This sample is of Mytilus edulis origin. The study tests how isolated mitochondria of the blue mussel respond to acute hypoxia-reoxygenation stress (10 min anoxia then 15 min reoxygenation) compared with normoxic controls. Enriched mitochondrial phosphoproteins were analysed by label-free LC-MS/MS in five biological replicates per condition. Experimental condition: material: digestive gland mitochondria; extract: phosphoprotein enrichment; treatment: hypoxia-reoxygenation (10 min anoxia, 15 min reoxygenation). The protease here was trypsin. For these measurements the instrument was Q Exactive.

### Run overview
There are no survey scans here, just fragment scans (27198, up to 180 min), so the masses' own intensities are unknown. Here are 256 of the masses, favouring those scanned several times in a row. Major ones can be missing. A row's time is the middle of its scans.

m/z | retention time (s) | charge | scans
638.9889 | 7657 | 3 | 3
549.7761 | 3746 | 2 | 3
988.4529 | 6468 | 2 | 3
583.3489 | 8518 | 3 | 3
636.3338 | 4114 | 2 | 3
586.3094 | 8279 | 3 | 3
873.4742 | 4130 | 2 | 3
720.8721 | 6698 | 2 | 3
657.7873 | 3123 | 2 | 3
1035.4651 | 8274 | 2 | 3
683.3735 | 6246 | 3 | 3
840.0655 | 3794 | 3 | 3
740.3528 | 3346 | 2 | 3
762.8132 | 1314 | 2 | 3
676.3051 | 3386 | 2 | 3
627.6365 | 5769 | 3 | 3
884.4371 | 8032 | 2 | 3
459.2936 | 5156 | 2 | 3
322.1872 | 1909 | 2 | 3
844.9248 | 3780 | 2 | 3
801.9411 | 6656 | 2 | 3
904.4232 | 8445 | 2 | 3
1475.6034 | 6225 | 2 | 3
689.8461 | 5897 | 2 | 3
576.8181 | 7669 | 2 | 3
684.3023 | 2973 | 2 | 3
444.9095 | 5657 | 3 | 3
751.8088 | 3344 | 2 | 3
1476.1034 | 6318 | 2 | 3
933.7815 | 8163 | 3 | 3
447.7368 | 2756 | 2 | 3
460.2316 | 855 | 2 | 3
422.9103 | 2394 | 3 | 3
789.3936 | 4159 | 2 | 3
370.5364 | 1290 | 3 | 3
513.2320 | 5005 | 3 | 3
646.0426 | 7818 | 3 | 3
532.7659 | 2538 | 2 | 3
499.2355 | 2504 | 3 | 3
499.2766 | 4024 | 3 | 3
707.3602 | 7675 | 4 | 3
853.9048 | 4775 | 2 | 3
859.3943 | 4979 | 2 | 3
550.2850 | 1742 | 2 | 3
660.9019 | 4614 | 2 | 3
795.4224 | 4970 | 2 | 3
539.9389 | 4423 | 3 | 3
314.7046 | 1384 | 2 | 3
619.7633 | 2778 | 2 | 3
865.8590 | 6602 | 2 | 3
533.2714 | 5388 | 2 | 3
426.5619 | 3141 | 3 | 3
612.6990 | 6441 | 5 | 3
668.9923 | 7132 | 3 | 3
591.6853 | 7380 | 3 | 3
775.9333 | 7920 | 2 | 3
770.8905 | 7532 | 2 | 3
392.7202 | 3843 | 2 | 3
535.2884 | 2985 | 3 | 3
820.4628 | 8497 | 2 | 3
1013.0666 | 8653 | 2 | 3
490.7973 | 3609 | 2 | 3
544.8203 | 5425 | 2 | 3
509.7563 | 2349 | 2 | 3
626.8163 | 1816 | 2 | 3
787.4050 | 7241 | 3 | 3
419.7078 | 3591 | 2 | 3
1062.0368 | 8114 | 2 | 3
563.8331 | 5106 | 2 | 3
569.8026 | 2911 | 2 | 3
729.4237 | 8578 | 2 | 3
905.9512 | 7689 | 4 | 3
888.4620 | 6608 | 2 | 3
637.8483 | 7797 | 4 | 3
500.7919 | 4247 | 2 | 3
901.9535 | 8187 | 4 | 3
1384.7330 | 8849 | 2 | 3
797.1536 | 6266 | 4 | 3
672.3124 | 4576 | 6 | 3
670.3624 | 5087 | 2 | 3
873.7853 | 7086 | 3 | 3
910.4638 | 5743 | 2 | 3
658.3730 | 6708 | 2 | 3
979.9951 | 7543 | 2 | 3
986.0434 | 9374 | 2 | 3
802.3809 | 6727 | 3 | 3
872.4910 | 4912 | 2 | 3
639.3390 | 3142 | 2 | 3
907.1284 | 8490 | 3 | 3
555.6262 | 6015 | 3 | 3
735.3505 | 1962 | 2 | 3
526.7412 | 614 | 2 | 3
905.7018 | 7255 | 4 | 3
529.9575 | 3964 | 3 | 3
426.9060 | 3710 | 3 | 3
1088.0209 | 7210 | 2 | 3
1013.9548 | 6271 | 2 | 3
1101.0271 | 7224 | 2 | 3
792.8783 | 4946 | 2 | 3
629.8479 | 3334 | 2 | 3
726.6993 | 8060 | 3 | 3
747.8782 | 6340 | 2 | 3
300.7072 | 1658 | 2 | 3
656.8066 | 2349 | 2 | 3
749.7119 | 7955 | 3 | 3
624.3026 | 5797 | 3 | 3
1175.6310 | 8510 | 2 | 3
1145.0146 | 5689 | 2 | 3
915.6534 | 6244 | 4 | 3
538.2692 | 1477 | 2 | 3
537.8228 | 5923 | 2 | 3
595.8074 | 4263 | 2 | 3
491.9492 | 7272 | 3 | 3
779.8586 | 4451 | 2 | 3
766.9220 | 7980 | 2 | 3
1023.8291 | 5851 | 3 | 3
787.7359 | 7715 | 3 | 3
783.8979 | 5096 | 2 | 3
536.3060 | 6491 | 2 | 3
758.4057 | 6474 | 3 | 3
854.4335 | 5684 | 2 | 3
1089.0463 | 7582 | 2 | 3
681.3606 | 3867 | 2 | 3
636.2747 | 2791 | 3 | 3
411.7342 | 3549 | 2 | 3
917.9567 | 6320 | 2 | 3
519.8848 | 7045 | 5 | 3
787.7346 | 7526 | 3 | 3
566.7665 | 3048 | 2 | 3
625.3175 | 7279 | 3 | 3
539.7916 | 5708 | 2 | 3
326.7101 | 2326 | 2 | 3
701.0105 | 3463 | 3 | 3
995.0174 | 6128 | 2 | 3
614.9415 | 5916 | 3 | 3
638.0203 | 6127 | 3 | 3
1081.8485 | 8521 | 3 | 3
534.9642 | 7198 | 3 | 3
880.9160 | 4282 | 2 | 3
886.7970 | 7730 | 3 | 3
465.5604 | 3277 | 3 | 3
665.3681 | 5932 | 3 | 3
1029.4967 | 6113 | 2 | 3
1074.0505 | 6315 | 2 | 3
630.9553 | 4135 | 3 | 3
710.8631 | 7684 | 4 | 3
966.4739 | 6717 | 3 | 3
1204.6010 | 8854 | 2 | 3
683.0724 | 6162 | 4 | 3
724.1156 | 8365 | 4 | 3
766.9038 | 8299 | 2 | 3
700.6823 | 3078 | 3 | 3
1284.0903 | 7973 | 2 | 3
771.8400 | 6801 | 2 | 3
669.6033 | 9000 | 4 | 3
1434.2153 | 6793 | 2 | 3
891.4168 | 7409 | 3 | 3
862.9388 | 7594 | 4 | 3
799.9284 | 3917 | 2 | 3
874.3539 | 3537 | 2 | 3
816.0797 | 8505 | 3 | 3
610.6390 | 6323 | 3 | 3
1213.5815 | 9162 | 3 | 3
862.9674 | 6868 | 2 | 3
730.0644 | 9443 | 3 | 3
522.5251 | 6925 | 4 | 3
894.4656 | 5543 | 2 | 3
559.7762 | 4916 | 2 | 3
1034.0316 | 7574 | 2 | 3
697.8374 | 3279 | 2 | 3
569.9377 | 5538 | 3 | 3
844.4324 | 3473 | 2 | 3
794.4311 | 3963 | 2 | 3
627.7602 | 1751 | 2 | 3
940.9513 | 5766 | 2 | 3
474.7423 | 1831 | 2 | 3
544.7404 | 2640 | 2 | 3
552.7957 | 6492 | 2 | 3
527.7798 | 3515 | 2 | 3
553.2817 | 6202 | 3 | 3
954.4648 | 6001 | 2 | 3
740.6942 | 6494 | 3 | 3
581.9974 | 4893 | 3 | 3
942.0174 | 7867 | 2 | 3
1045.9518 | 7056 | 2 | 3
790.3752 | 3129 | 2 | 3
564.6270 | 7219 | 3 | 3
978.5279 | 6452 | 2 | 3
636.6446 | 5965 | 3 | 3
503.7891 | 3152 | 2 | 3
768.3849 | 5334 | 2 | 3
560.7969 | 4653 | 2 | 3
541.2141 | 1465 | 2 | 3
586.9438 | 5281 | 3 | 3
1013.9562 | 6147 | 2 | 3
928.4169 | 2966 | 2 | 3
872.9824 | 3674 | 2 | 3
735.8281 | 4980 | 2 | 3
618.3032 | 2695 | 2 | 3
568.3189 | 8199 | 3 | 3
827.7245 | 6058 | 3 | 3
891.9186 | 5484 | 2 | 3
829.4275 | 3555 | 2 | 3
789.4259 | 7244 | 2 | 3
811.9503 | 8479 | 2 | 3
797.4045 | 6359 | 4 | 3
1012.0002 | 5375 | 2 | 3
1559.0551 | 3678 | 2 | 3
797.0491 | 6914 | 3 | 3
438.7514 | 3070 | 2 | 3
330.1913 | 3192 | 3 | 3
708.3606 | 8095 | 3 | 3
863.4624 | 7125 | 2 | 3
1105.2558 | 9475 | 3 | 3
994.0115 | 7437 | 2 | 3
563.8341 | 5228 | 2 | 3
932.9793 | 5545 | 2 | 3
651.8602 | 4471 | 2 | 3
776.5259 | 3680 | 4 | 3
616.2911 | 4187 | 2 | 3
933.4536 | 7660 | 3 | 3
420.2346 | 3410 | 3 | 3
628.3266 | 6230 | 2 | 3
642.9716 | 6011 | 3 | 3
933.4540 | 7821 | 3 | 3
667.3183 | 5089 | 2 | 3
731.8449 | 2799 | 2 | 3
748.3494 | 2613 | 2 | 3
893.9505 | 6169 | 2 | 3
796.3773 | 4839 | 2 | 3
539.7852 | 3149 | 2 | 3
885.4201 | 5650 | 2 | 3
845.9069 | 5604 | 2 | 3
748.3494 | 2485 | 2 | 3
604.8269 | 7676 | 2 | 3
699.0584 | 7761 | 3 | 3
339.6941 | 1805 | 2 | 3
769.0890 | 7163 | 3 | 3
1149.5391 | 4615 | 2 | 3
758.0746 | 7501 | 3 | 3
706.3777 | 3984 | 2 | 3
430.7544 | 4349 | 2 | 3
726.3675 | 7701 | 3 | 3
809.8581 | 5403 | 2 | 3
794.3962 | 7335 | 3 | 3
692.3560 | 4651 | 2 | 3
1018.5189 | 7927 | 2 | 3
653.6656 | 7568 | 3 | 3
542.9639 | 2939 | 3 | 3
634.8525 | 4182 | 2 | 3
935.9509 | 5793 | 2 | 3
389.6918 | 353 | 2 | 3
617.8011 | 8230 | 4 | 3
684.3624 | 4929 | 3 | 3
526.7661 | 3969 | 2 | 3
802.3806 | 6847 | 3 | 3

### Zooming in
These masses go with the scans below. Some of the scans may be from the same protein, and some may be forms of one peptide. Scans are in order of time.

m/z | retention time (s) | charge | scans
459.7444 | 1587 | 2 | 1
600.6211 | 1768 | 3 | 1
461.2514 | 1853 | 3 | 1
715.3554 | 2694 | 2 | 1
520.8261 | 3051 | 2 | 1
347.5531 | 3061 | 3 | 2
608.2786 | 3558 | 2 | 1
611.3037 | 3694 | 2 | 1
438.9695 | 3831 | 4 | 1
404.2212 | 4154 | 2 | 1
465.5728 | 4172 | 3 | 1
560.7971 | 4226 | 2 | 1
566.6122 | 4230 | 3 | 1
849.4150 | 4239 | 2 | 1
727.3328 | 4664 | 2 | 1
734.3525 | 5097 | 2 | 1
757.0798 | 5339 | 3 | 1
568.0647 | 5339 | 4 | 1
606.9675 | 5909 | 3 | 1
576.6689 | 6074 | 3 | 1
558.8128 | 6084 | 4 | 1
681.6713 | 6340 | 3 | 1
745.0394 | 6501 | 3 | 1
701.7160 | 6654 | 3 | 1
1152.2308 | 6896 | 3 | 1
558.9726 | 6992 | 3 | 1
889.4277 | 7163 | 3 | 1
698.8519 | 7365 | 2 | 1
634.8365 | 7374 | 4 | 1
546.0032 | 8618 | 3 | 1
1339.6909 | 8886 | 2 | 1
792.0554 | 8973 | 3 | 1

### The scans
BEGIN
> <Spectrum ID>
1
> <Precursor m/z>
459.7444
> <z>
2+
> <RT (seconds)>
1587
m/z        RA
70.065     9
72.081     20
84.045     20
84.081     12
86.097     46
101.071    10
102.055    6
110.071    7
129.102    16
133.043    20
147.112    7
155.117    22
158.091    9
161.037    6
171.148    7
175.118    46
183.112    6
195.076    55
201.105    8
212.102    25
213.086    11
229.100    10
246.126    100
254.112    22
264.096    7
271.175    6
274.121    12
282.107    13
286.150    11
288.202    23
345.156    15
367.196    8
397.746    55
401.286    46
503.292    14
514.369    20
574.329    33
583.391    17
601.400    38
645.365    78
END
Peak labels:
* 72.081 = imm. V
* 84.045 = imm. Q-NH3
* 86.097 = imm. L/I
* 101.071 = imm. Q
* 133.043 = a(1)
* 158.091 = y(1)-NH3
* 175.118 = y(1)
* 246.126 = a(2)
* 274.121 = b(2)
* 286.150 = y(2)-NH3
* 345.156 = b(3)
* 503.292 = y(4)
* 574.329 = y(5)
* 645.365 = y(6)
Top hit: C(+57.02)LAATVQR (prob. 99%)

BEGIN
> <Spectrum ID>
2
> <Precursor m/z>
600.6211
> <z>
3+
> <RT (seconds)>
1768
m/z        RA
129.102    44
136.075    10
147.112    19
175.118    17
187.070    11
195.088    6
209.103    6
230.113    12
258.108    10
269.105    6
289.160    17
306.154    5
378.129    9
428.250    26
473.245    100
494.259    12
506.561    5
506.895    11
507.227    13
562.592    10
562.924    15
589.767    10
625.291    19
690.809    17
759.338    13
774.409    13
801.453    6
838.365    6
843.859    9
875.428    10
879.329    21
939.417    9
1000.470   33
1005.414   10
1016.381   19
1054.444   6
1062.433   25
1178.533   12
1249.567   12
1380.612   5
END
Peak labels:
* 175.118 = y(1)
* 289.160 = y(3)
* 306.154 = internal PAH
* 473.245 = y(5)
* 506.561 = y(14)(3+)
* 506.895 = y(14)(3+) 13C
* 507.227 = y(14)(3+) 13C2
* 562.592 = y(16)(3+)
* 562.924 = y(16)(3+) 13C
* 589.767 = y(11)(2+)
* 625.291 = y(12)(2+)
* 690.809 = y(13)(2+)
* 759.338 = y(14)(2+)
* 801.453 = y(8)
* 838.365 = b(8)
* 1178.533 = y(11)
* 1249.567 = y(12)
* 1380.612 = y(13)
Top hit: IPAHMAGC(+57.02)C(+57.02)SLKPSGGR as its M+1 isotope (prob. 99%)

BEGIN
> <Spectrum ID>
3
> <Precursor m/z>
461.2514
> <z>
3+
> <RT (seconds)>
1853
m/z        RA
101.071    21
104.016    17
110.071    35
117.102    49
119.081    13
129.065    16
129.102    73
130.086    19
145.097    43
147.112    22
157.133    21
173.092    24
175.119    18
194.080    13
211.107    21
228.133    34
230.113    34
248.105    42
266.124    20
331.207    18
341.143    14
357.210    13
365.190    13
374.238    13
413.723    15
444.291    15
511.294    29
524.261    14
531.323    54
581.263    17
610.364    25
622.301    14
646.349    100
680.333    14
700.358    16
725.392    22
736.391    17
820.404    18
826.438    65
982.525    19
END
Peak labels:
* 101.071 = imm. Q
* 110.071 = imm. H
* 129.102 = y(1)-H2O
* 130.086 = y(1)-NH3
* 147.112 = y(1)
* 211.107 = b(2)-NH3
* 228.133 = b(2)
* 230.113 = internal TAG
* 357.210 = y(3)-NH3
* 365.190 = internal VHQ
* 374.238 = y(3)
* 413.723 = y(7)(2+)
* 511.294 = y(4)
* 610.364 = y(5)
* 725.392 = y(6)
* 826.438 = y(7)
* 982.525 = y(9)
Top hit: VQTAGVTDVHQVK (prob. 99%)

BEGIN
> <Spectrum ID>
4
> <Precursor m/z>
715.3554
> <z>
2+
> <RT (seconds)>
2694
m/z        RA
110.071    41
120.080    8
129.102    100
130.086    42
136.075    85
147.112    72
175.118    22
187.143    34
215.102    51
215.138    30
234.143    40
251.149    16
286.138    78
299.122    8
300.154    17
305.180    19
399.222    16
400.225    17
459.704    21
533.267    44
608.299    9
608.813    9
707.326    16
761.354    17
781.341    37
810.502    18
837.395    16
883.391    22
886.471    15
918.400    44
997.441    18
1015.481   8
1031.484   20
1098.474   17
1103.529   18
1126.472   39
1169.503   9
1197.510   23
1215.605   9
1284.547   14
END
Peak labels:
* 110.071 = imm. H
* 129.102 = y(1)-H2O
* 130.086 = y(1)-NH3
* 136.075 = imm. Y
* 147.112 = y(1)
* 215.102 = b(2)
* 251.149 = internal LH
* 286.138 = b(3)
* 300.154 = internal DAL
* 399.222 = b(4)
* 459.704 = y(7)(2+)
* 608.299 = y(10)(2+)
* 781.341 = y(6)
* 918.400 = y(7)
* 1031.484 = y(8)
* 1215.605 = y(10)
Top hit: VDALLHNQDNYK (prob. 99%)

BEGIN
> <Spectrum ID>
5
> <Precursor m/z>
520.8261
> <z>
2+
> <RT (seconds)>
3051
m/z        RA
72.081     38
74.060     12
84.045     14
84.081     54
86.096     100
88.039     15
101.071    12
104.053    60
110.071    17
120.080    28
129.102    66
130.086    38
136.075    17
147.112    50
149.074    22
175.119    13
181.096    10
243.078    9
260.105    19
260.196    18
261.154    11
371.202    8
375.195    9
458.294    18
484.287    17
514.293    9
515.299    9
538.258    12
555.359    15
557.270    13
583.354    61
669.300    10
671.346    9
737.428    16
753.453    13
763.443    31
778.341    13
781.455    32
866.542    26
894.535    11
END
Peak labels:
* 72.081 = imm. V
* 74.060 = imm. T
* 84.081 = imm. K-NH3
* 86.096 = imm. L/I
* 88.039 = imm. D
* 129.102 = y(1)-H2O
* 130.086 = y(1)-NH3
* 147.112 = y(1)
* 260.196 = y(2)
* 371.202 = b(3)
* 458.294 = y(4)
* 484.287 = b(4)
* 555.359 = a(5)
* 583.354 = b(5)
* 753.453 = a(7)
* 763.443 = b(7)-H2O
* 781.455 = b(7)
* 866.542 = a(8)
* 894.535 = b(8)
Top hit: VRDIVPTLK (prob. 99%)

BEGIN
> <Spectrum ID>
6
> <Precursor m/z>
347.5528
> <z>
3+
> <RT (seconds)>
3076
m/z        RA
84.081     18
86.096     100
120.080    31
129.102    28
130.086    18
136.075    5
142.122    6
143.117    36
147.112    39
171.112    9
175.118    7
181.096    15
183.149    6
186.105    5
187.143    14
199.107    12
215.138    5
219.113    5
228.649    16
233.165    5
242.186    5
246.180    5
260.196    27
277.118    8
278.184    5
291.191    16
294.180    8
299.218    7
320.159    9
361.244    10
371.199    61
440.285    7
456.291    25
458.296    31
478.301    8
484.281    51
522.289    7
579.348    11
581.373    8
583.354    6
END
The same neutral mass as scan 5, in a different charge state and at about the same time. Shared peaks include scan 5's b(3), b(4), b(5), y(1), y(2) and y(4).
Peak labels:
* 84.081 = imm. K-NH3
* 86.096 = imm. L/I
* 120.080 = b(2)-NH3(2+)
* 129.102 = y(1)-H2O
* 130.086 = y(1)-NH3
* 147.112 = y(1)
* 171.112 = internal PT-CO
* 181.096 = internal PT-H2O
* 186.105 = b(3)(2+)
* 187.143 = internal TL-CO
* 199.107 = internal PT
* 215.138 = internal TL
* 242.186 = y(2)-H2O
* 260.196 = y(2)
* 361.244 = y(3)
* 371.199 = b(3)
* 440.285 = y(4)-H2O
* 456.291 = a(4)
* 458.296 = y(4)
* 484.281 = b(4)
* 583.354 = b(5)
Top hit: VRDIVPTLK (prob. 99%)

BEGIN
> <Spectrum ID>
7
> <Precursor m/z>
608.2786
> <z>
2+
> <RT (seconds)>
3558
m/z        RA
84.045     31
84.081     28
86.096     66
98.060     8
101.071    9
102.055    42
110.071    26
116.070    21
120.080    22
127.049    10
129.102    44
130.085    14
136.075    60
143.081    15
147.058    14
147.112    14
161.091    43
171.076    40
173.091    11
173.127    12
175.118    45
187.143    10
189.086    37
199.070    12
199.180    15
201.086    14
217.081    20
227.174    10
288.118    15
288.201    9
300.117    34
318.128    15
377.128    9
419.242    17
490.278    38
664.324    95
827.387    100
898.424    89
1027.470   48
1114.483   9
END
Peak labels:
* 84.045 = imm. E-H2O
* 86.096 = imm. L/I
* 102.055 = imm. E
* 136.075 = imm. Y
* 161.091 = a(2)
* 171.076 = b(2)-H2O
* 173.091 = internal EA-CO
* 175.118 = y(1)
* 189.086 = b(2)
* 199.070 = internal SE-H2O
* 201.086 = internal EA
* 217.081 = internal SE
* 288.118 = internal SEA
* 288.201 = y(2)
* 300.117 = b(3)-H2O
* 318.128 = b(3)
* 377.128 = internal C(+71.04)AM
* 419.242 = y(3)
* 490.278 = y(4)
* 664.324 = y(5)
* 827.387 = y(6)
* 898.424 = y(7)
* 1027.470 = y(8)
Top hit: TSEAYC(+71.04)AMIR (prob. 90%)

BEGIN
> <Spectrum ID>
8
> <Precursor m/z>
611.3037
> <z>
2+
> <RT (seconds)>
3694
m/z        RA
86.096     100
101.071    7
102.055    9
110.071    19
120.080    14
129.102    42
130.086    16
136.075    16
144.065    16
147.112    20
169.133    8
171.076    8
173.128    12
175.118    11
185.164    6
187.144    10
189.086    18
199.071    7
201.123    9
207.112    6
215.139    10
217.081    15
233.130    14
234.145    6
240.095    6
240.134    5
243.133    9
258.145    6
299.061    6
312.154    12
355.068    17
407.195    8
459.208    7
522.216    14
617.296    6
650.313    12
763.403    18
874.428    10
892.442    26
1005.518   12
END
Peak labels:
* 86.096 = imm. L/I
* 102.055 = imm. E
* 129.102 = y(1)-H2O
* 130.086 = y(1)-NH3
* 147.112 = y(1)
* 187.144 = internal TI-CO
* 189.086 = a(2)
* 199.071 = b(2)-H2O
* 215.139 = internal TI
* 217.081 = b(2)
* 243.133 = internal IE
* 258.145 = y(2)-H2O
* 312.154 = b(3)-H2O
* 407.195 = y(3)
* 459.208 = b(4)
* 522.216 = y(4)
* 650.313 = y(5)
* 763.403 = y(6)
* 874.428 = y(7)-H2O
* 892.442 = y(7)
* 1005.518 = y(8)
Top hit: DTIELKDMEK (prob. 99%)

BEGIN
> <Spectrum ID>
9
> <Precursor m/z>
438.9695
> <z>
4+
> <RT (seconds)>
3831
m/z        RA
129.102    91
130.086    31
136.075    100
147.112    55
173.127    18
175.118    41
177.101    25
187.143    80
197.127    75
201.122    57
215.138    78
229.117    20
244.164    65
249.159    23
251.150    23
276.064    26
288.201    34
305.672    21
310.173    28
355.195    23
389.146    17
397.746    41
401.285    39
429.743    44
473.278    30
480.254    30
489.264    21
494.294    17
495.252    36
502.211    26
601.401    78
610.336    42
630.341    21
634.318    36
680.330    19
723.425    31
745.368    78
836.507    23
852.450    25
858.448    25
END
Peak labels:
* 129.102 = y(1)-H2O
* 130.086 = y(1)-NH3
* 136.075 = imm. Y
* 147.112 = y(1)
* 310.173 = y(2)
* 494.294 = y(4)
* 495.252 = y(8)(2+)
* 852.450 = y(7)
Top hit: VC(+57.02)DIYLHDKDLAYK (prob. 90%)

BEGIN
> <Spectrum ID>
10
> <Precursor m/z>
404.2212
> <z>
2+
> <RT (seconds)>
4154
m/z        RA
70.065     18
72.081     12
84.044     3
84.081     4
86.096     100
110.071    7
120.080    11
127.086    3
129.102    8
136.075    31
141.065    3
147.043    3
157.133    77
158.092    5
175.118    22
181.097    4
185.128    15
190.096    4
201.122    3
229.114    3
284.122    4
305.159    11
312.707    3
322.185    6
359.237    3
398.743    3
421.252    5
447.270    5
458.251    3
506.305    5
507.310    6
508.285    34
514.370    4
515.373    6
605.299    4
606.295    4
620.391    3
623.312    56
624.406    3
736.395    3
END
Peak labels:
* 86.096 = imm. L/I
* 136.075 = imm. Y
* 157.133 = a(2)
* 158.092 = y(1)-NH3
* 175.118 = y(1)
* 185.128 = b(2)
* 508.285 = y(4)
* 605.299 = y(5)-H2O
* 623.312 = y(5)
* 736.395 = y(6)
Top hit: ALDYLGR (prob. 65%); else none of these (prob. 35%)

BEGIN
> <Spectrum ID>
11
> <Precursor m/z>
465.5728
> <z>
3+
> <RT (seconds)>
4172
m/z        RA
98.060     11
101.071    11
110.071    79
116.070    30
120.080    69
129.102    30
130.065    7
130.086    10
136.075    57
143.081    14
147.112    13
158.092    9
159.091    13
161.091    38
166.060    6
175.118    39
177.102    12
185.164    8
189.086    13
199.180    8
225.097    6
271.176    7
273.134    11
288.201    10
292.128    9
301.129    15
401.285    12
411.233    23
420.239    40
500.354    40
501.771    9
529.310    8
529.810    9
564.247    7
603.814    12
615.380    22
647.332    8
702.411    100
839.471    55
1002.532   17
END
Peak labels:
* 110.071 = imm. H
* 120.080 = imm. F
* 136.075 = imm. Y
* 158.092 = y(1)-NH3
* 161.091 = a(2)
* 175.118 = y(1)
* 189.086 = b(2)
* 225.097 = internal HS
* 271.176 = y(2)-NH3
* 273.134 = internal YH-CO
* 288.201 = y(2)
* 292.128 = internal SGF
* 301.129 = internal YH
* 401.285 = y(3)
* 411.233 = y(7)-H2O(2+)
* 420.239 = y(7)(2+)
* 500.354 = y(4)
* 501.771 = y(8)(2+)
* 603.814 = y(10)(2+)
* 615.380 = y(5)
* 647.332 = y(11)(2+)
* 702.411 = y(6)
* 839.471 = y(7)
* 1002.532 = y(8)
Top hit: TSGFYHSDVLLR (prob. 99%)

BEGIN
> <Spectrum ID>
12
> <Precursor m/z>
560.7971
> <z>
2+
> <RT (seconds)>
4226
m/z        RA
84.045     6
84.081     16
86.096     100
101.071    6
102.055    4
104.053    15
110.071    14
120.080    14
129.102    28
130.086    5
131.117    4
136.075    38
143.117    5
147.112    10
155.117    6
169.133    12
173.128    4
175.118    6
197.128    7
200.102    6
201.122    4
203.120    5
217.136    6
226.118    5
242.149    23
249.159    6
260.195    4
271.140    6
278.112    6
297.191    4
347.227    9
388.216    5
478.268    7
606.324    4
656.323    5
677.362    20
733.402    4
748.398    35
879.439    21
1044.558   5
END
Peak labels:
* 84.045 = imm. Q-NH3
* 84.081 = imm. K-NH3
* 86.096 = imm. L/I
* 101.071 = a(2)
* 104.053 = imm. M
* 129.102 = y(1)-H2O
* 130.086 = y(1)-NH3
* 147.112 = y(1)
* 173.128 = internal SL-CO
* 200.102 = internal AQ
* 201.122 = internal SL
* 242.149 = b(3)
* 260.195 = y(2)
* 271.140 = internal AAQ
* 347.227 = y(3)
* 478.268 = y(4)
* 606.324 = y(5)
* 677.362 = y(6)
* 748.398 = y(7)
* 879.439 = y(8)
Top hit: AGLMAAQMSLK (prob. 99%)

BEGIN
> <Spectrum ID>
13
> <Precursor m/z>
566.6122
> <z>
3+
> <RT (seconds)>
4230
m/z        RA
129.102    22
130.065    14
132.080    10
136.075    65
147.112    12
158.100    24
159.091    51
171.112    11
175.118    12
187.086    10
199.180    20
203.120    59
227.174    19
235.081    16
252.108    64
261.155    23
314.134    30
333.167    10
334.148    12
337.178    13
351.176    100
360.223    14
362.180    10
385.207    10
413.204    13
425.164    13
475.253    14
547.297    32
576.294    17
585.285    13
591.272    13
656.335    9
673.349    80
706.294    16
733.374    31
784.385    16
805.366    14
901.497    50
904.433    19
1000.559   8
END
Peak labels:
* 129.102 = y(1)-H2O
* 136.075 = imm. Y
* 147.112 = y(1)
* 159.091 = imm. W
* 235.081 = b(2)-NH3
* 252.108 = b(2)
* 261.155 = y(2)
* 314.134 = internal PTD
* 333.167 = b(3)-H2O
* 334.148 = b(3)-NH3
* 337.178 = y(6)(2+)
* 351.176 = b(3)
* 360.223 = y(3)
* 413.204 = internal PTDV
* 475.253 = y(4)
* 547.297 = b(5)
* 576.294 = y(5)
* 673.349 = y(6)
* 733.374 = b(6)
* 784.385 = y(7)-H2O
Top hit: NHVPVWYEPTDVNK (prob. 99%)

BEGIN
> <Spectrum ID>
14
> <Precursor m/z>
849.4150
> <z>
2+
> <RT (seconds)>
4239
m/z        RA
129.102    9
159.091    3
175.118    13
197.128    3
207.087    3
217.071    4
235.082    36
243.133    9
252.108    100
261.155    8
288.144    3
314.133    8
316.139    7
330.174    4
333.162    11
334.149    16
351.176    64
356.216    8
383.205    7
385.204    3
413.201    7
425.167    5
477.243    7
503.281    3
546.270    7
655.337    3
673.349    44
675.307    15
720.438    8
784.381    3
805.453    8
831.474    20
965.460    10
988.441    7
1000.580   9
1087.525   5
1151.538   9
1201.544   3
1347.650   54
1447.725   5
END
The same neutral mass as scan 13, at another charge and at about the same time. Shared peaks include that scan's b(2), b(3), y(2) and y(6).
Peak labels:
* 129.102 = y(1)-H2O
* 159.091 = imm. W
* 197.128 = internal VP
* 235.082 = b(2)-NH3
* 252.108 = b(2)
* 261.155 = y(2)
* 314.133 = internal PTD
* 333.162 = b(3)-H2O
* 334.149 = b(3)-NH3
* 351.176 = b(3)
* 383.205 = internal PVW
* 413.201 = internal PTDV
* 546.270 = internal PVWY
* 655.337 = y(6)-H2O
* 673.349 = y(6)
* 675.307 = internal PVWYE
* 784.381 = y(7)-H2O
* 965.460 = y(8)
* 1151.538 = y(9)
* 1347.650 = y(11)
Top hit: NHVPVWYEPTDVNK (prob. 90%)

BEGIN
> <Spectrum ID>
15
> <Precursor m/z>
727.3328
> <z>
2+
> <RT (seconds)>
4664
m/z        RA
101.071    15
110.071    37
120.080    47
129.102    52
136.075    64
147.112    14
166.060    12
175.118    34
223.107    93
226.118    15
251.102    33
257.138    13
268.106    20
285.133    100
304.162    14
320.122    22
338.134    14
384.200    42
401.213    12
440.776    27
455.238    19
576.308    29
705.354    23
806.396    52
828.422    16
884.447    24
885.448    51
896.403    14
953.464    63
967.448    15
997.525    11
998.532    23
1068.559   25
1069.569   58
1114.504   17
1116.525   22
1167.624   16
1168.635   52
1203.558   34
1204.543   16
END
Peak labels:
* 120.080 = imm. F
* 136.075 = imm. Y
* 175.118 = y(1)
* 223.107 = a(2)
* 251.102 = b(2)
* 320.122 = b(3)-H2O
* 338.134 = b(3)
* 576.308 = y(5)
* 705.354 = y(6)
* 806.396 = y(7)
* 953.464 = y(8)
* 1116.525 = y(9)
* 1203.558 = y(10)
Top hit: SYSYFTESINSR (prob. 99%)

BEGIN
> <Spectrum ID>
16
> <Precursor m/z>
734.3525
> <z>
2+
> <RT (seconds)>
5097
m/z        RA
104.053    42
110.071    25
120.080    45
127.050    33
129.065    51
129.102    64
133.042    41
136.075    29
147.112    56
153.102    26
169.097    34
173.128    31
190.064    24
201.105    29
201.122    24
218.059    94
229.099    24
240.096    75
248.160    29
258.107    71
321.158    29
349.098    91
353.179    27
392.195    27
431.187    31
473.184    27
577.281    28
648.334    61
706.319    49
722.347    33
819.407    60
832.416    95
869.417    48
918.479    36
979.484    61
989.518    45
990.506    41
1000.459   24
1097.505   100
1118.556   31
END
Peak labels:
* 104.053 = imm. M
* 120.080 = imm. F
* 129.102 = y(1)-H2O
* 147.112 = y(1)
* 240.096 = b(2)-H2O
* 258.107 = b(2)
* 321.158 = y(2)
* 353.179 = b(3)-H2O
* 392.195 = y(3)
* 722.347 = y(7)
* 869.417 = y(8)
* 1000.459 = y(9)
* 1097.505 = y(10)
Top hit: EQLPMFGSSVAC(+71.04)K (prob. 90%)

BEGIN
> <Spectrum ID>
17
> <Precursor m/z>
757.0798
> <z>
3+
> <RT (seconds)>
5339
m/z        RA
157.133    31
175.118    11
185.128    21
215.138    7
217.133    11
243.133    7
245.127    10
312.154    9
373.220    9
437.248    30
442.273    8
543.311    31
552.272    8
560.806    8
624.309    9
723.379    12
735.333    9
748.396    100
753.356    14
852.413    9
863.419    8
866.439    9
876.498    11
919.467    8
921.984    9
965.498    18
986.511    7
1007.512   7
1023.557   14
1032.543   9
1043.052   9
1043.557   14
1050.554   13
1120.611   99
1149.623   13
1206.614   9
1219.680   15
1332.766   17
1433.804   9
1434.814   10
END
Peak labels:
* 157.133 = a(2)
* 175.118 = y(1)
* 185.128 = b(2)
* 215.138 = internal TL
* 217.133 = internal PF-CO
* 243.133 = internal LE
* 245.127 = internal PF
* 312.154 = internal PVD
* 373.220 = internal PFK
* 437.248 = y(3)
* 552.272 = y(4)
* 560.806 = y(9)(2+)
* 748.396 = y(6)
* 876.498 = y(7)
* 919.467 = b(9)-H2O
* 921.984 = y(16)(2+)
* 986.511 = y(17)(2+)
* 1023.557 = y(8)
* 1032.543 = b(10)-H2O
* 1043.052 = y(18)(2+)
* 1043.557 = y(18)(2+) 13C
* 1050.554 = b(10)
* 1120.611 = y(9)
* 1149.623 = b(11)
* 1219.680 = y(10)
* 1332.766 = y(11)
* 1433.804 = y(12)
* 1434.814 = y(12) 13C
Top hit: AILESQGHTLVPFKPVDVYR (prob. 99%)

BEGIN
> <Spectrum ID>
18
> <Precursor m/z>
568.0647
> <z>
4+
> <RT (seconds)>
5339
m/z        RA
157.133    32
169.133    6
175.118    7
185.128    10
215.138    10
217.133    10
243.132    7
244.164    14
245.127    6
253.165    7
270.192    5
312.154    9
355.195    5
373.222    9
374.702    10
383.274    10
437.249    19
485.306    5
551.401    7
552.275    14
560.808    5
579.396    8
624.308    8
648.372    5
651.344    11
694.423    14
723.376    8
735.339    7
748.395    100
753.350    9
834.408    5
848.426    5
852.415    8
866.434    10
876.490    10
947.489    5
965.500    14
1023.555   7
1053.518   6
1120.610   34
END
Same neutral mass as scan 17, in a different charge state and at about the same time. Shared peaks include that scan's y(1), y(3), y(4), y(6), y(7), y(8), y(9) and y(9)(2+).
Peak labels:
* 157.133 = a(2)
* 175.118 = y(1)
* 185.128 = b(2)
* 215.138 = internal TL
* 217.133 = internal PF-CO
* 243.132 = internal LE
* 245.127 = internal PF
* 312.154 = internal PVD
* 373.222 = internal PFK
* 374.702 = y(6)(2+)
* 437.249 = y(3)
* 552.275 = y(4)
* 560.808 = y(9)(2+)
* 651.344 = y(5)
* 748.395 = y(6)
* 876.490 = y(7)
* 1023.555 = y(8)
* 1120.610 = y(9)
Top hit: AILESQGHTLVPFKPVDVYR (prob. 90%)

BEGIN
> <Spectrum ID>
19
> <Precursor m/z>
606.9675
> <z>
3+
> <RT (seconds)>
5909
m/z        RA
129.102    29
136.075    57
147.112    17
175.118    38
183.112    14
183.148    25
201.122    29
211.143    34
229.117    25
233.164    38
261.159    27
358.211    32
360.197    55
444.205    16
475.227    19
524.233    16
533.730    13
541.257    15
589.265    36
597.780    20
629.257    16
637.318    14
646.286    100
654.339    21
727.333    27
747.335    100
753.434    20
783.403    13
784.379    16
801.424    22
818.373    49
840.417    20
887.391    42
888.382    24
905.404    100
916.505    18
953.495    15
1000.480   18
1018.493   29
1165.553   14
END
Peak labels:
* 175.118 = y(1)
* 183.148 = internal PL-CO
* 201.122 = a(2)
* 211.143 = internal PL
* 229.117 = b(2)
* 233.164 = internal LF-CO
* 261.159 = internal LF
* 358.211 = internal PLF
* 360.197 = y(3)
* 444.205 = b(4)
* 475.227 = y(4)
* 524.233 = b(5)-NH3
* 541.257 = b(5)
* 589.265 = y(5)
* 629.257 = y(6)-NH3
* 637.318 = b(6)-NH3
* 646.286 = y(6)
* 654.339 = b(6)
* 747.335 = y(7)
* 783.403 = b(7)-H2O
* 784.379 = b(7)-NH3
* 801.424 = b(7)
* 818.373 = y(8)
* 887.391 = y(9)-H2O
* 888.382 = y(9)-NH3
* 905.404 = y(9)
* 1000.480 = y(10)-H2O
* 1018.493 = y(10)
* 1165.553 = y(11)
Top hit: LDTNPLFISATGNDANR (prob. 99%)

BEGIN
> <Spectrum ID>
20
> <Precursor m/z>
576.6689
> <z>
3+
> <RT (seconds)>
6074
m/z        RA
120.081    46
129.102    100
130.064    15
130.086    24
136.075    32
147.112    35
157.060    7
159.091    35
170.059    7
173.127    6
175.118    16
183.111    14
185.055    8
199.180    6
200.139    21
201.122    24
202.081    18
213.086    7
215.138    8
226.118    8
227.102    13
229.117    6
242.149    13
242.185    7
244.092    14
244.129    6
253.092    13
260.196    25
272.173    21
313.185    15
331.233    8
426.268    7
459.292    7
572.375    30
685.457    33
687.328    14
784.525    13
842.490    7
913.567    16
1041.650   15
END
Peak labels:
* 129.102 = y(1)-H2O
* 130.086 = y(1)-NH3
* 147.112 = y(1)
* 185.055 = b(2)-NH3
* 202.081 = b(2)
* 242.185 = y(2)-H2O
* 260.196 = y(2)
* 313.185 = internal LQA
* 331.233 = y(3)
* 426.268 = internal LLQA
* 459.292 = y(4)
* 572.375 = y(5)
* 685.457 = y(6)
* 687.328 = b(6)
* 784.525 = y(7)
* 913.567 = y(8)
Top hit: SNEDKIKEVLLQAIK (prob. 99%)

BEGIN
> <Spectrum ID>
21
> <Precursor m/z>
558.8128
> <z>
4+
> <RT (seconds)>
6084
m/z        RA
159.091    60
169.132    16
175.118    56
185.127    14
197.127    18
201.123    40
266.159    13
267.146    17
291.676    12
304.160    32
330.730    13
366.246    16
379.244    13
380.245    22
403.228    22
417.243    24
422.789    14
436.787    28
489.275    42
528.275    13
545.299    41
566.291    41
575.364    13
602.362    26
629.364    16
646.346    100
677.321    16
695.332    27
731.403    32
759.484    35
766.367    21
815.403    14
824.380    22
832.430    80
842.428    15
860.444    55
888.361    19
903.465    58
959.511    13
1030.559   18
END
Peak labels:
* 159.091 = imm. W
* 169.132 = internal PV-CO
* 175.118 = y(1)
* 185.127 = internal IA
* 197.127 = internal PV
* 266.159 = b(2)
* 304.160 = y(2)
* 379.244 = b(3)
* 380.245 = b(7)(2+)
* 417.243 = y(3)
* 436.787 = b(8)(2+)
* 528.275 = y(4)-NH3
* 545.299 = y(4)
* 575.364 = b(5)
* 629.364 = b(12)(2+)
* 646.346 = y(5)
* 759.484 = b(7)
* 815.403 = y(6)-NH3
* 832.430 = y(6)
* 903.465 = y(7)
Top hit: HKIPVIALVGNDAAWTQIER as its M+1 isotope (prob. 99%)

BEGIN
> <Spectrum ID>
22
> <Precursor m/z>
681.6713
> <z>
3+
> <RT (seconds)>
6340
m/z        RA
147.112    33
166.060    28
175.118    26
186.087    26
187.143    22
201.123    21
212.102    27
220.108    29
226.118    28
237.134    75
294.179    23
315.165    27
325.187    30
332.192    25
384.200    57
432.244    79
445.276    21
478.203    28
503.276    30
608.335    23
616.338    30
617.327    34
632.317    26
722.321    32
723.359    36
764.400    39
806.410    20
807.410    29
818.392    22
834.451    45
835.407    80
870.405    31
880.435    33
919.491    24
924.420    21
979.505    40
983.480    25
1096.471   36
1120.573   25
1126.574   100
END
Peak labels:
* 147.112 = y(1)
* 212.102 = b(2)
* 315.165 = y(3)-NH3
* 332.192 = y(3)
* 445.276 = y(4)
* 478.203 = b(4)
* 608.335 = y(5)
* 722.321 = b(6)
* 723.359 = y(6)
* 807.410 = a(7)
* 835.407 = b(7)
* 870.405 = y(7)
* 919.491 = y(8)-CH4SO
* 983.480 = y(8)
Top hit: NPEHPFLPQLM(+15.99)DYIQGK (prob. 99%)

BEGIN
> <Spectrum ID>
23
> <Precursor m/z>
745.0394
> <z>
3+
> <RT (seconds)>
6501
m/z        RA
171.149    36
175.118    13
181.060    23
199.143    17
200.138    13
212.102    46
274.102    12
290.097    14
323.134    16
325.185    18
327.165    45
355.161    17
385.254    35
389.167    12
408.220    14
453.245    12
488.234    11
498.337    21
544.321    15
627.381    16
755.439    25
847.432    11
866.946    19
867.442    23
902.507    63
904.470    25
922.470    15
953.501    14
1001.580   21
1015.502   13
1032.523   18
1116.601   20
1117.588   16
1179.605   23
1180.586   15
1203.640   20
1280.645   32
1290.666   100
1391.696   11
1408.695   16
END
Peak labels:
* 274.102 = b(3)
* 325.185 = internal VQP
* 355.161 = b(4)-H2O
* 453.245 = internal QPNI
* 544.321 = y(4)
* 866.946 = y(14)(2+)
* 867.442 = y(14)(2+) 13C
* 904.470 = y(7)
* 922.470 = y(15)-NH3(2+)
* 1015.502 = y(8)-NH3
* 1032.523 = y(8)
* 1179.605 = y(9)
* 1280.645 = y(10)
* 1391.696 = y(11)-NH3
* 1408.695 = y(11)
Top hit: ESGVQPNIQTFQSC(+57.02)LHFLK (prob. 90%)

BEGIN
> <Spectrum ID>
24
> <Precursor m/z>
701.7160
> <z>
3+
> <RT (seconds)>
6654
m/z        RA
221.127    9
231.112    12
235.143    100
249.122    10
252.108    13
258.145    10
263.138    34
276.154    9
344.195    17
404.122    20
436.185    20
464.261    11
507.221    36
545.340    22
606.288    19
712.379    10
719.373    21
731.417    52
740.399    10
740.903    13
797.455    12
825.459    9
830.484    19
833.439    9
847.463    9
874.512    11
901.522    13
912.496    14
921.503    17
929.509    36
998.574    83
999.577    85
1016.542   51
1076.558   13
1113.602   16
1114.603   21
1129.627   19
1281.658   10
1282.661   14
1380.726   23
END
Peak labels:
* 221.127 = internal FT-CO
* 231.112 = internal FT-H2O
* 235.143 = a(2)
* 249.122 = internal FT
* 252.108 = internal GGH
* 258.145 = y(2)-H2O
* 263.138 = b(2)
* 276.154 = y(2)
* 436.185 = y(3)
* 507.221 = y(4)
* 606.288 = y(5)
* 719.373 = y(6)
* 740.399 = y(14)(2+)
* 740.903 = y(14)(2+) 13C
* 847.463 = y(16)(2+)
* 929.509 = y(8)
* 1016.542 = y(9)
* 1129.627 = y(10)
* 1380.726 = y(13)
Top hit: YVFTLVGGHISPILVAC(+57.02)EK (prob. 99%)

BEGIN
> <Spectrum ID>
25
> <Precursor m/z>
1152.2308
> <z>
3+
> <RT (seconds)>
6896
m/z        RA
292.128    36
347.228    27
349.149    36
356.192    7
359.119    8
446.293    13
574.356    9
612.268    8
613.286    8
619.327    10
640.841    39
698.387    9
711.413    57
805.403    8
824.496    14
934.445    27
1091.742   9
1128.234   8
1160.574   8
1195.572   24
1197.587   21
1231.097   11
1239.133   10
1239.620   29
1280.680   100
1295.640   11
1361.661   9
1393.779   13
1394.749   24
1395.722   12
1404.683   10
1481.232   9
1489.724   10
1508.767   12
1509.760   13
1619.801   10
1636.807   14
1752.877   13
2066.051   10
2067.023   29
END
Peak labels:
* 292.128 = internal QY
* 347.228 = y(3)
* 349.149 = b(3)
* 446.293 = y(4)
* 574.356 = y(5)
* 640.841 = y(11)(2+)
* 711.413 = y(6)
* 824.496 = y(7)
* 1231.097 = y(22)-NH3(2+)
* 1239.620 = y(22)(2+)
* 1280.680 = y(11)
* 1393.779 = y(12)
* 1404.683 = y(25)(2+)
* 1481.232 = y(27)-NH3(2+)
* 1489.724 = y(27)(2+)
* 1508.767 = y(13)
* 1509.760 = y(13) 13C
* 1619.801 = y(14)-H2O
* 1752.877 = y(15)
* 2067.023 = y(18)
Top hit: GQYQGLSQDPNSLSNLDQ(+0.98)DLPNNMIHQVSIK (prob. 40%); else GQYQGLSQDPNSLSN(+0.98)LDQDLPNNMIHQVSIK (prob. 30%); else GQYQGLSQDPN(+0.98)SLSNLDQDLPNNMIHQVSIK (prob. 10%); else none of these (prob. 20%)
The peaks do not settle the modification site.

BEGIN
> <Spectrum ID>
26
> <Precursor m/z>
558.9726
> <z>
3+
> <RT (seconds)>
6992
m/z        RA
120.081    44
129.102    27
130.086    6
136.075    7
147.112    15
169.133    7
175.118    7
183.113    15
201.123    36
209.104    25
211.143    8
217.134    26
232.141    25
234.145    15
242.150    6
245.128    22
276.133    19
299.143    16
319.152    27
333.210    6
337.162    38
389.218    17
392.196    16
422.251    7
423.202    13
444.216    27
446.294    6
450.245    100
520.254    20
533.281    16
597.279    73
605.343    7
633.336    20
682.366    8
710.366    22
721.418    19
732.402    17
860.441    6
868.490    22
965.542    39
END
Peak labels:
* 120.081 = imm. F
* 129.102 = y(1)-H2O
* 130.086 = y(1)-NH3
* 147.112 = y(1)
* 209.104 = b(2)
* 211.143 = internal IP
* 217.134 = internal PF-CO
* 234.145 = y(2)
* 242.150 = internal QL
* 245.128 = internal PF
* 276.133 = internal FQ
* 299.143 = b(5)(2+)
* 319.152 = b(3)-H2O
* 333.210 = y(3)
* 337.162 = b(3)
* 389.218 = internal FQL
* 392.196 = internal PFF
* 422.251 = a(4)
* 423.202 = internal FFQ
* 446.294 = y(4)
* 450.245 = b(4)
* 520.254 = internal PFFQ
* 533.281 = b(5)-CH4SO
* 597.279 = b(5)
* 633.336 = internal PFFQL
* 682.366 = a(6)
* 710.366 = b(6)
* 721.418 = y(6)
* 732.402 = internal PFFQLV
* 868.490 = y(7)
* 965.542 = y(8)
Top hit: HAQLM(+15.99)IPFFQLVSK (prob. 99%)

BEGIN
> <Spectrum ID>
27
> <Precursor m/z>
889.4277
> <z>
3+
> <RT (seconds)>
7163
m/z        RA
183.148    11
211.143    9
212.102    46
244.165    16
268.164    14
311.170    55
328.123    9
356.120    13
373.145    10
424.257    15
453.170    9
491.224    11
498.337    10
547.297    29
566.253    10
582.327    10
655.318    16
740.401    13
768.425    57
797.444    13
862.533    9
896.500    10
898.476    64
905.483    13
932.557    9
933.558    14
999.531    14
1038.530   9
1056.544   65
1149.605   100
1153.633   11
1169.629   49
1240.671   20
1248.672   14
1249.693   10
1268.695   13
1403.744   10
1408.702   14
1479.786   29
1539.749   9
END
Peak labels:
* 268.164 = internal PLG
* 356.120 = b(4)-NH3
* 373.145 = b(4)
* 453.170 = b(5)-NH3
* 566.253 = b(6)-NH3
* 768.425 = y(6)
* 905.483 = y(7)
* 1149.605 = y(9)
* 1248.672 = y(10)
* 1408.702 = y(11)
* 1539.749 = y(12)
Top hit: GSNNPLGIESGTMC(+57.02)VPFHPFYTIK (prob. 90%)
Probable co-eluting peptide: DIFYSGSIVHIPQFR/2 at m/z 889.97, with y(4) 547.297, y(6) 797.444, y(7) 896.500, y(11) 1240.671, y(12) 1403.744

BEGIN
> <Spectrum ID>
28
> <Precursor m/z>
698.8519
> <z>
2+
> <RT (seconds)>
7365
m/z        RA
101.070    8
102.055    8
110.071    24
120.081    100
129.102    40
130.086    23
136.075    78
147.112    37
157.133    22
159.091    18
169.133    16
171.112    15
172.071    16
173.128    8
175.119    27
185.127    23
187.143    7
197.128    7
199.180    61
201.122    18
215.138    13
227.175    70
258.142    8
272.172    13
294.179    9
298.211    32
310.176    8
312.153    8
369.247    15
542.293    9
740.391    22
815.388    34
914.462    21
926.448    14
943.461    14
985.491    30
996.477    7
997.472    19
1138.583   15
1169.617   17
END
Peak labels: no assignments
Top hit: no peptide assigned

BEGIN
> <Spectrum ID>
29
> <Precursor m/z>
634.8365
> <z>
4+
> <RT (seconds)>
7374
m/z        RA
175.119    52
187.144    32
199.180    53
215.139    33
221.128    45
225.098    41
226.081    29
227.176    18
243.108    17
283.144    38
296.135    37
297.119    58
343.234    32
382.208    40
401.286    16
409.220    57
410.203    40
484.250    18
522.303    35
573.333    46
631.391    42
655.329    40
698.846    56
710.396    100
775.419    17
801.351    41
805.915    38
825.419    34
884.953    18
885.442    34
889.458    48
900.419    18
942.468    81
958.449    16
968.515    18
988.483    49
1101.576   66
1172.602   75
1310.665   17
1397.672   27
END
Peak labels:
* 175.119 = y(1)
* 187.144 = internal TL-CO
* 199.180 = internal LI-CO
* 215.139 = internal TL
* 225.098 = b(2)-H2O
* 226.081 = b(2)-NH3
* 227.176 = internal LI
* 243.108 = b(2)
* 296.135 = b(3)-H2O
* 297.119 = b(3)-NH3
* 401.286 = y(3)
* 409.220 = b(4)-H2O
* 410.203 = b(4)-NH3
* 522.303 = b(5)-H2O
* 573.333 = y(5)
* 655.329 = y(11)(2+)
* 698.846 = y(12)(2+)
* 710.396 = y(6)
* 805.915 = y(14)(2+)
* 825.419 = y(7)
* 884.953 = y(16)(2+)
* 942.468 = y(17)(2+)
* 988.483 = y(8)
* 1101.576 = y(9)
* 1172.602 = y(10)
Top hit: QNALIIDGTTLSHALYDHGDILR (prob. 99%)

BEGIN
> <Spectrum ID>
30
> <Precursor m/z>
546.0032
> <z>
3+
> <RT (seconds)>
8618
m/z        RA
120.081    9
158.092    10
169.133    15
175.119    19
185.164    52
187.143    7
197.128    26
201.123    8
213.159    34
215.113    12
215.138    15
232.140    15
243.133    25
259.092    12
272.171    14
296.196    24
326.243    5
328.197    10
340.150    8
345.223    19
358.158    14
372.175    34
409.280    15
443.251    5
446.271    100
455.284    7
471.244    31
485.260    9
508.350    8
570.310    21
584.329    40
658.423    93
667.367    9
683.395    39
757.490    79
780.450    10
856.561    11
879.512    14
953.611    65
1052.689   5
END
Peak labels:
* 158.092 = y(1)-NH3
* 169.133 = internal VP-CO
* 175.119 = y(1)
* 185.164 = a(2)
* 187.143 = internal TL-CO
* 197.128 = internal VP
* 201.123 = internal VT
* 213.159 = b(2)
* 215.113 = y(2)-NH3
* 215.138 = internal TL
* 232.140 = y(2)
* 243.133 = internal IE
* 259.092 = internal EE
* 296.196 = internal VPV
* 326.243 = b(3)
* 328.197 = y(3)-NH3
* 340.150 = internal EEV-H2O
* 345.223 = y(3)
* 358.158 = internal EEV
* 372.175 = internal IEE
* 409.280 = internal PVVL
* 446.271 = y(4)
* 455.284 = b(4)
* 471.244 = internal IEEV
* 485.260 = internal IIEE
* 508.350 = internal PVVLV
* 584.329 = b(5)
* 658.423 = y(6)
* 683.395 = b(6)
* 757.490 = y(7)
* 780.450 = b(7)
* 856.561 = y(8)
* 879.512 = b(8)
* 953.611 = y(9)
* 1052.689 = y(10)
Top hit: VIIEEVPVVLVTLGR (prob. 99%)

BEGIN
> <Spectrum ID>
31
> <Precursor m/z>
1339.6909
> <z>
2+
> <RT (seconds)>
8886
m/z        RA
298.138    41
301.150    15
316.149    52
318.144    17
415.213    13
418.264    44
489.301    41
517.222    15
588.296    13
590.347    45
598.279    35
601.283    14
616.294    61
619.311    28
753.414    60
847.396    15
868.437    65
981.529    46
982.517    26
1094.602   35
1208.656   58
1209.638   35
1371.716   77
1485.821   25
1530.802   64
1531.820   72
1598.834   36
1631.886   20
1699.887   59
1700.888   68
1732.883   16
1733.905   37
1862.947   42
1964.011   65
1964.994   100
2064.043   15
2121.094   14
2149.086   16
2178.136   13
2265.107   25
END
Peak labels:
* 298.138 = b(3)-H2O
* 301.150 = internal VSGG
* 316.149 = b(3)
* 415.213 = b(4)
* 418.264 = y(4)
* 489.301 = y(5)
* 588.296 = a(7)
* 590.347 = y(6)
* 598.279 = b(7)-H2O
* 616.294 = b(7)
* 753.414 = y(7)
* 868.437 = y(8)
* 981.529 = y(9)
* 982.517 = y(17)(2+)
* 1094.602 = y(10)
* 1208.656 = y(11)
* 1371.716 = y(12)
* 1598.834 = y(14)
* 1699.887 = y(15)
* 1700.888 = y(15) 13C
* 1862.947 = y(16)
* 1964.011 = y(17)
Top hit: VTDVSGGVTYTNLYNLLDYTAGTLK (prob. 90%)

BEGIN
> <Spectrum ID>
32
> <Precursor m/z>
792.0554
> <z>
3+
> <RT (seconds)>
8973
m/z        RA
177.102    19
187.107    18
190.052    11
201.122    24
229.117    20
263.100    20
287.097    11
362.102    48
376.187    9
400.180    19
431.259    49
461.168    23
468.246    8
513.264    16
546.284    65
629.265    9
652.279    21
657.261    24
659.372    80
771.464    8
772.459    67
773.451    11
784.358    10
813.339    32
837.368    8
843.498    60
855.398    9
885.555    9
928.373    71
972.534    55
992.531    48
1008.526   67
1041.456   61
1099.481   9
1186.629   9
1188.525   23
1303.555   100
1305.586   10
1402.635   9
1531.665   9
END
Peak labels:
* 177.102 = a(2)
* 201.122 = internal DL-CO
* 229.117 = internal DL
* 263.100 = internal FD
* 287.097 = internal DGN
* 376.187 = internal DLF
* 400.180 = internal LDGN
* 431.259 = y(4)
* 546.284 = y(5)
* 629.265 = a(6)
* 652.279 = b(12)(2+)
* 657.261 = b(6)
* 659.372 = y(6)
* 772.459 = y(7)
* 813.339 = b(8)
* 843.498 = y(8)
* 928.373 = b(9)
* 972.534 = y(9)
* 1041.456 = b(10)
* 1186.629 = y(11)
* 1188.525 = b(11)
* 1303.555 = b(12)
* 1402.635 = b(13)
* 1531.665 = b(14)
Top hit: GFEDAHGVDLFDVEAILDGNIK (prob. 99%)

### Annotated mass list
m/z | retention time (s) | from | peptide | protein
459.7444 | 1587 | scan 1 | C(+57.02)LAATVQR | Small ribosomal subunit protein mS39 (A0A8S3UPG8)
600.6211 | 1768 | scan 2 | IPAHMAGC(+57.02)C(+57.02)SLKPSGGR as its M+1 isotope | fatty acid amide hydrolase (A0A8S3QD09)
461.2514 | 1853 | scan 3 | VQTAGVTDVHQVK | Small ribosomal subunit protein mS39 (A0A8S3UPG8)
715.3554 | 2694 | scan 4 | VDALLHNQDNYK | Small ribosomal subunit protein mS39 (A0A8S3UPG8)
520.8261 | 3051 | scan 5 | VRDIVPTLK | 2-hydroxyacyl-CoA lyase 2 (A0A8S3UCU0)
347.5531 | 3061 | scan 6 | VRDIVPTLK | 2-hydroxyacyl-CoA lyase 2 (A0A8S3UCU0)
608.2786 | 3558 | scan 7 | TSEAYC(+71.04)AMIR | Small ribosomal subunit protein mS39 (A0A8S3UPG8)
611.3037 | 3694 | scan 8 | DTIELKDMEK | Torsin (A0A8S3V417)
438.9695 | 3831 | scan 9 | VC(+57.02)DIYLHDKDLAYK | Small ribosomal subunit protein mS39 (A0A8S3UPG8)
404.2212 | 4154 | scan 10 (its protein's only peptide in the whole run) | ALDYLGR (uncertain) | Uncharacterized protein (A0A8S3UK52), if the peptide is right (rests on one peptide)
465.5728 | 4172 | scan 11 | TSGFYHSDVLLR | Torsin (A0A8S3V417)
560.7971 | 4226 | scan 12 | AGLMAAQMSLK | K16330 (A0A8S3QAM9)
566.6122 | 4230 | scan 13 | NHVPVWYEPTDVNK | K16330 (A0A8S3QAM9)
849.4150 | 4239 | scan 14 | NHVPVWYEPTDVNK | K16330 (A0A8S3QAM9)
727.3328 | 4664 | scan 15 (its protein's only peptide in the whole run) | SYSYFTESINSR | PNLIP (A0A8S3T7K8) (rests on one peptide)
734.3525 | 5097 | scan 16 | EQLPMFGSSVAC(+71.04)K | 2-hydroxyacyl-CoA lyase 2 (A0A8S3UCU0)
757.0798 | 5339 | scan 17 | AILESQGHTLVPFKPVDVYR | fatty acid amide hydrolase (A0A8S3QD09)
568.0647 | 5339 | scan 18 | AILESQGHTLVPFKPVDVYR | fatty acid amide hydrolase (A0A8S3QD09)
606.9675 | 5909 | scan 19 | LDTNPLFISATGNDANR | K16330 (A0A8S3QAM9)
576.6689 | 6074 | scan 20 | SNEDKIKEVLLQAIK | 2-hydroxyacyl-CoA lyase 2 (A0A8S3UCU0)
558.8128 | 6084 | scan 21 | HKIPVIALVGNDAAWTQIER as its M+1 isotope | 2-hydroxyacyl-CoA lyase 2 (A0A8S3UCU0)
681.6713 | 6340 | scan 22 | NPEHPFLPQLM(+15.99)DYIQGK | Small ribosomal subunit protein mS39 (A0A8S3UPG8)
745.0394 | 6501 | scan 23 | ESGVQPNIQTFQSC(+57.02)LHFLK | Small ribosomal subunit protein mS39 (A0A8S3UPG8)
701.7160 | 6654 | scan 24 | YVFTLVGGHISPILVAC(+57.02)EK | 2-hydroxyacyl-CoA lyase 2 (A0A8S3UCU0)
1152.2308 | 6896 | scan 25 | GQYQGLSQDPNSLSNLDQ(+0.98)DLPNNMIHQVSIK (only a guess) | HUGT (A0A8S3QZG6), if the peptide is right
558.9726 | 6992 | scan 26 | HAQLM(+15.99)IPFFQLVSK | Small ribosomal subunit protein mS39 (A0A8S3UPG8)
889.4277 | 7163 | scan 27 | GSNNPLGIESGTMC(+57.02)VPFHPFYTIK | CYTB
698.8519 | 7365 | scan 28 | not assigned | -
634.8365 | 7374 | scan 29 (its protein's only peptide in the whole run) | QNALIIDGTTLSHALYDHGDILR | Phospholipid-transporting ATPase (A0A8S3SYD0) (rests on one peptide)
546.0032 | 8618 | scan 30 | VIIEEVPVVLVTLGR | K16330 (A0A8S3QAM9)
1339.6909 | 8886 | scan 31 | VTDVSGGVTYTNLYNLLDYTAGTLK | fatty acid amide hydrolase (A0A8S3QD09)
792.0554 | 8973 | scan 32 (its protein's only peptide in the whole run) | GFEDAHGVDLFDVEAILDGNIK | TLDc domain-containing protein (A0A8S3V5Q3) (rests on one peptide)

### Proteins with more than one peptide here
- Scans 1, 3, 4, 7, 9, 22, 23 and 26: 8 peptides of Small ribosomal subunit protein mS39 (MEDL_55204, A0A8S3UPG8). These scans cover residues 34-46, 67-74, 201-210, 272-290, 334-350, 369-394 and 475-488 of its 619 residues.
- Scans 2, 17, 18 and 31: 3 peptides of fatty acid amide hydrolase (MEDL_8387, A0A8S3QD09). These scans cover residues 198-214, 317-336 and 453-477 of its 548 residues.
- Scans 5, 6, 16, 20, 21 and 24: 5 peptides of 2-hydroxyacyl-CoA lyase 2 (MEDL_56214, A0A8S3UCU0). These scans cover residues 69-87, 199-207, 555-587 and 610-624 of its 650 residues.
- Scans 8 and 11: 2 peptides of Torsin (MEDL_64158, A0A8S3V417). These scans cover residues 234-243 and 254-265 of its 343 residues.
- Scans 12, 13, 14, 19 and 30: 4 peptides of K16330 (MEDL_6946, A0A8S3QAM9). These scans cover residues 247-263, 434-447, 508-522 and 596-606 of its 639 residues.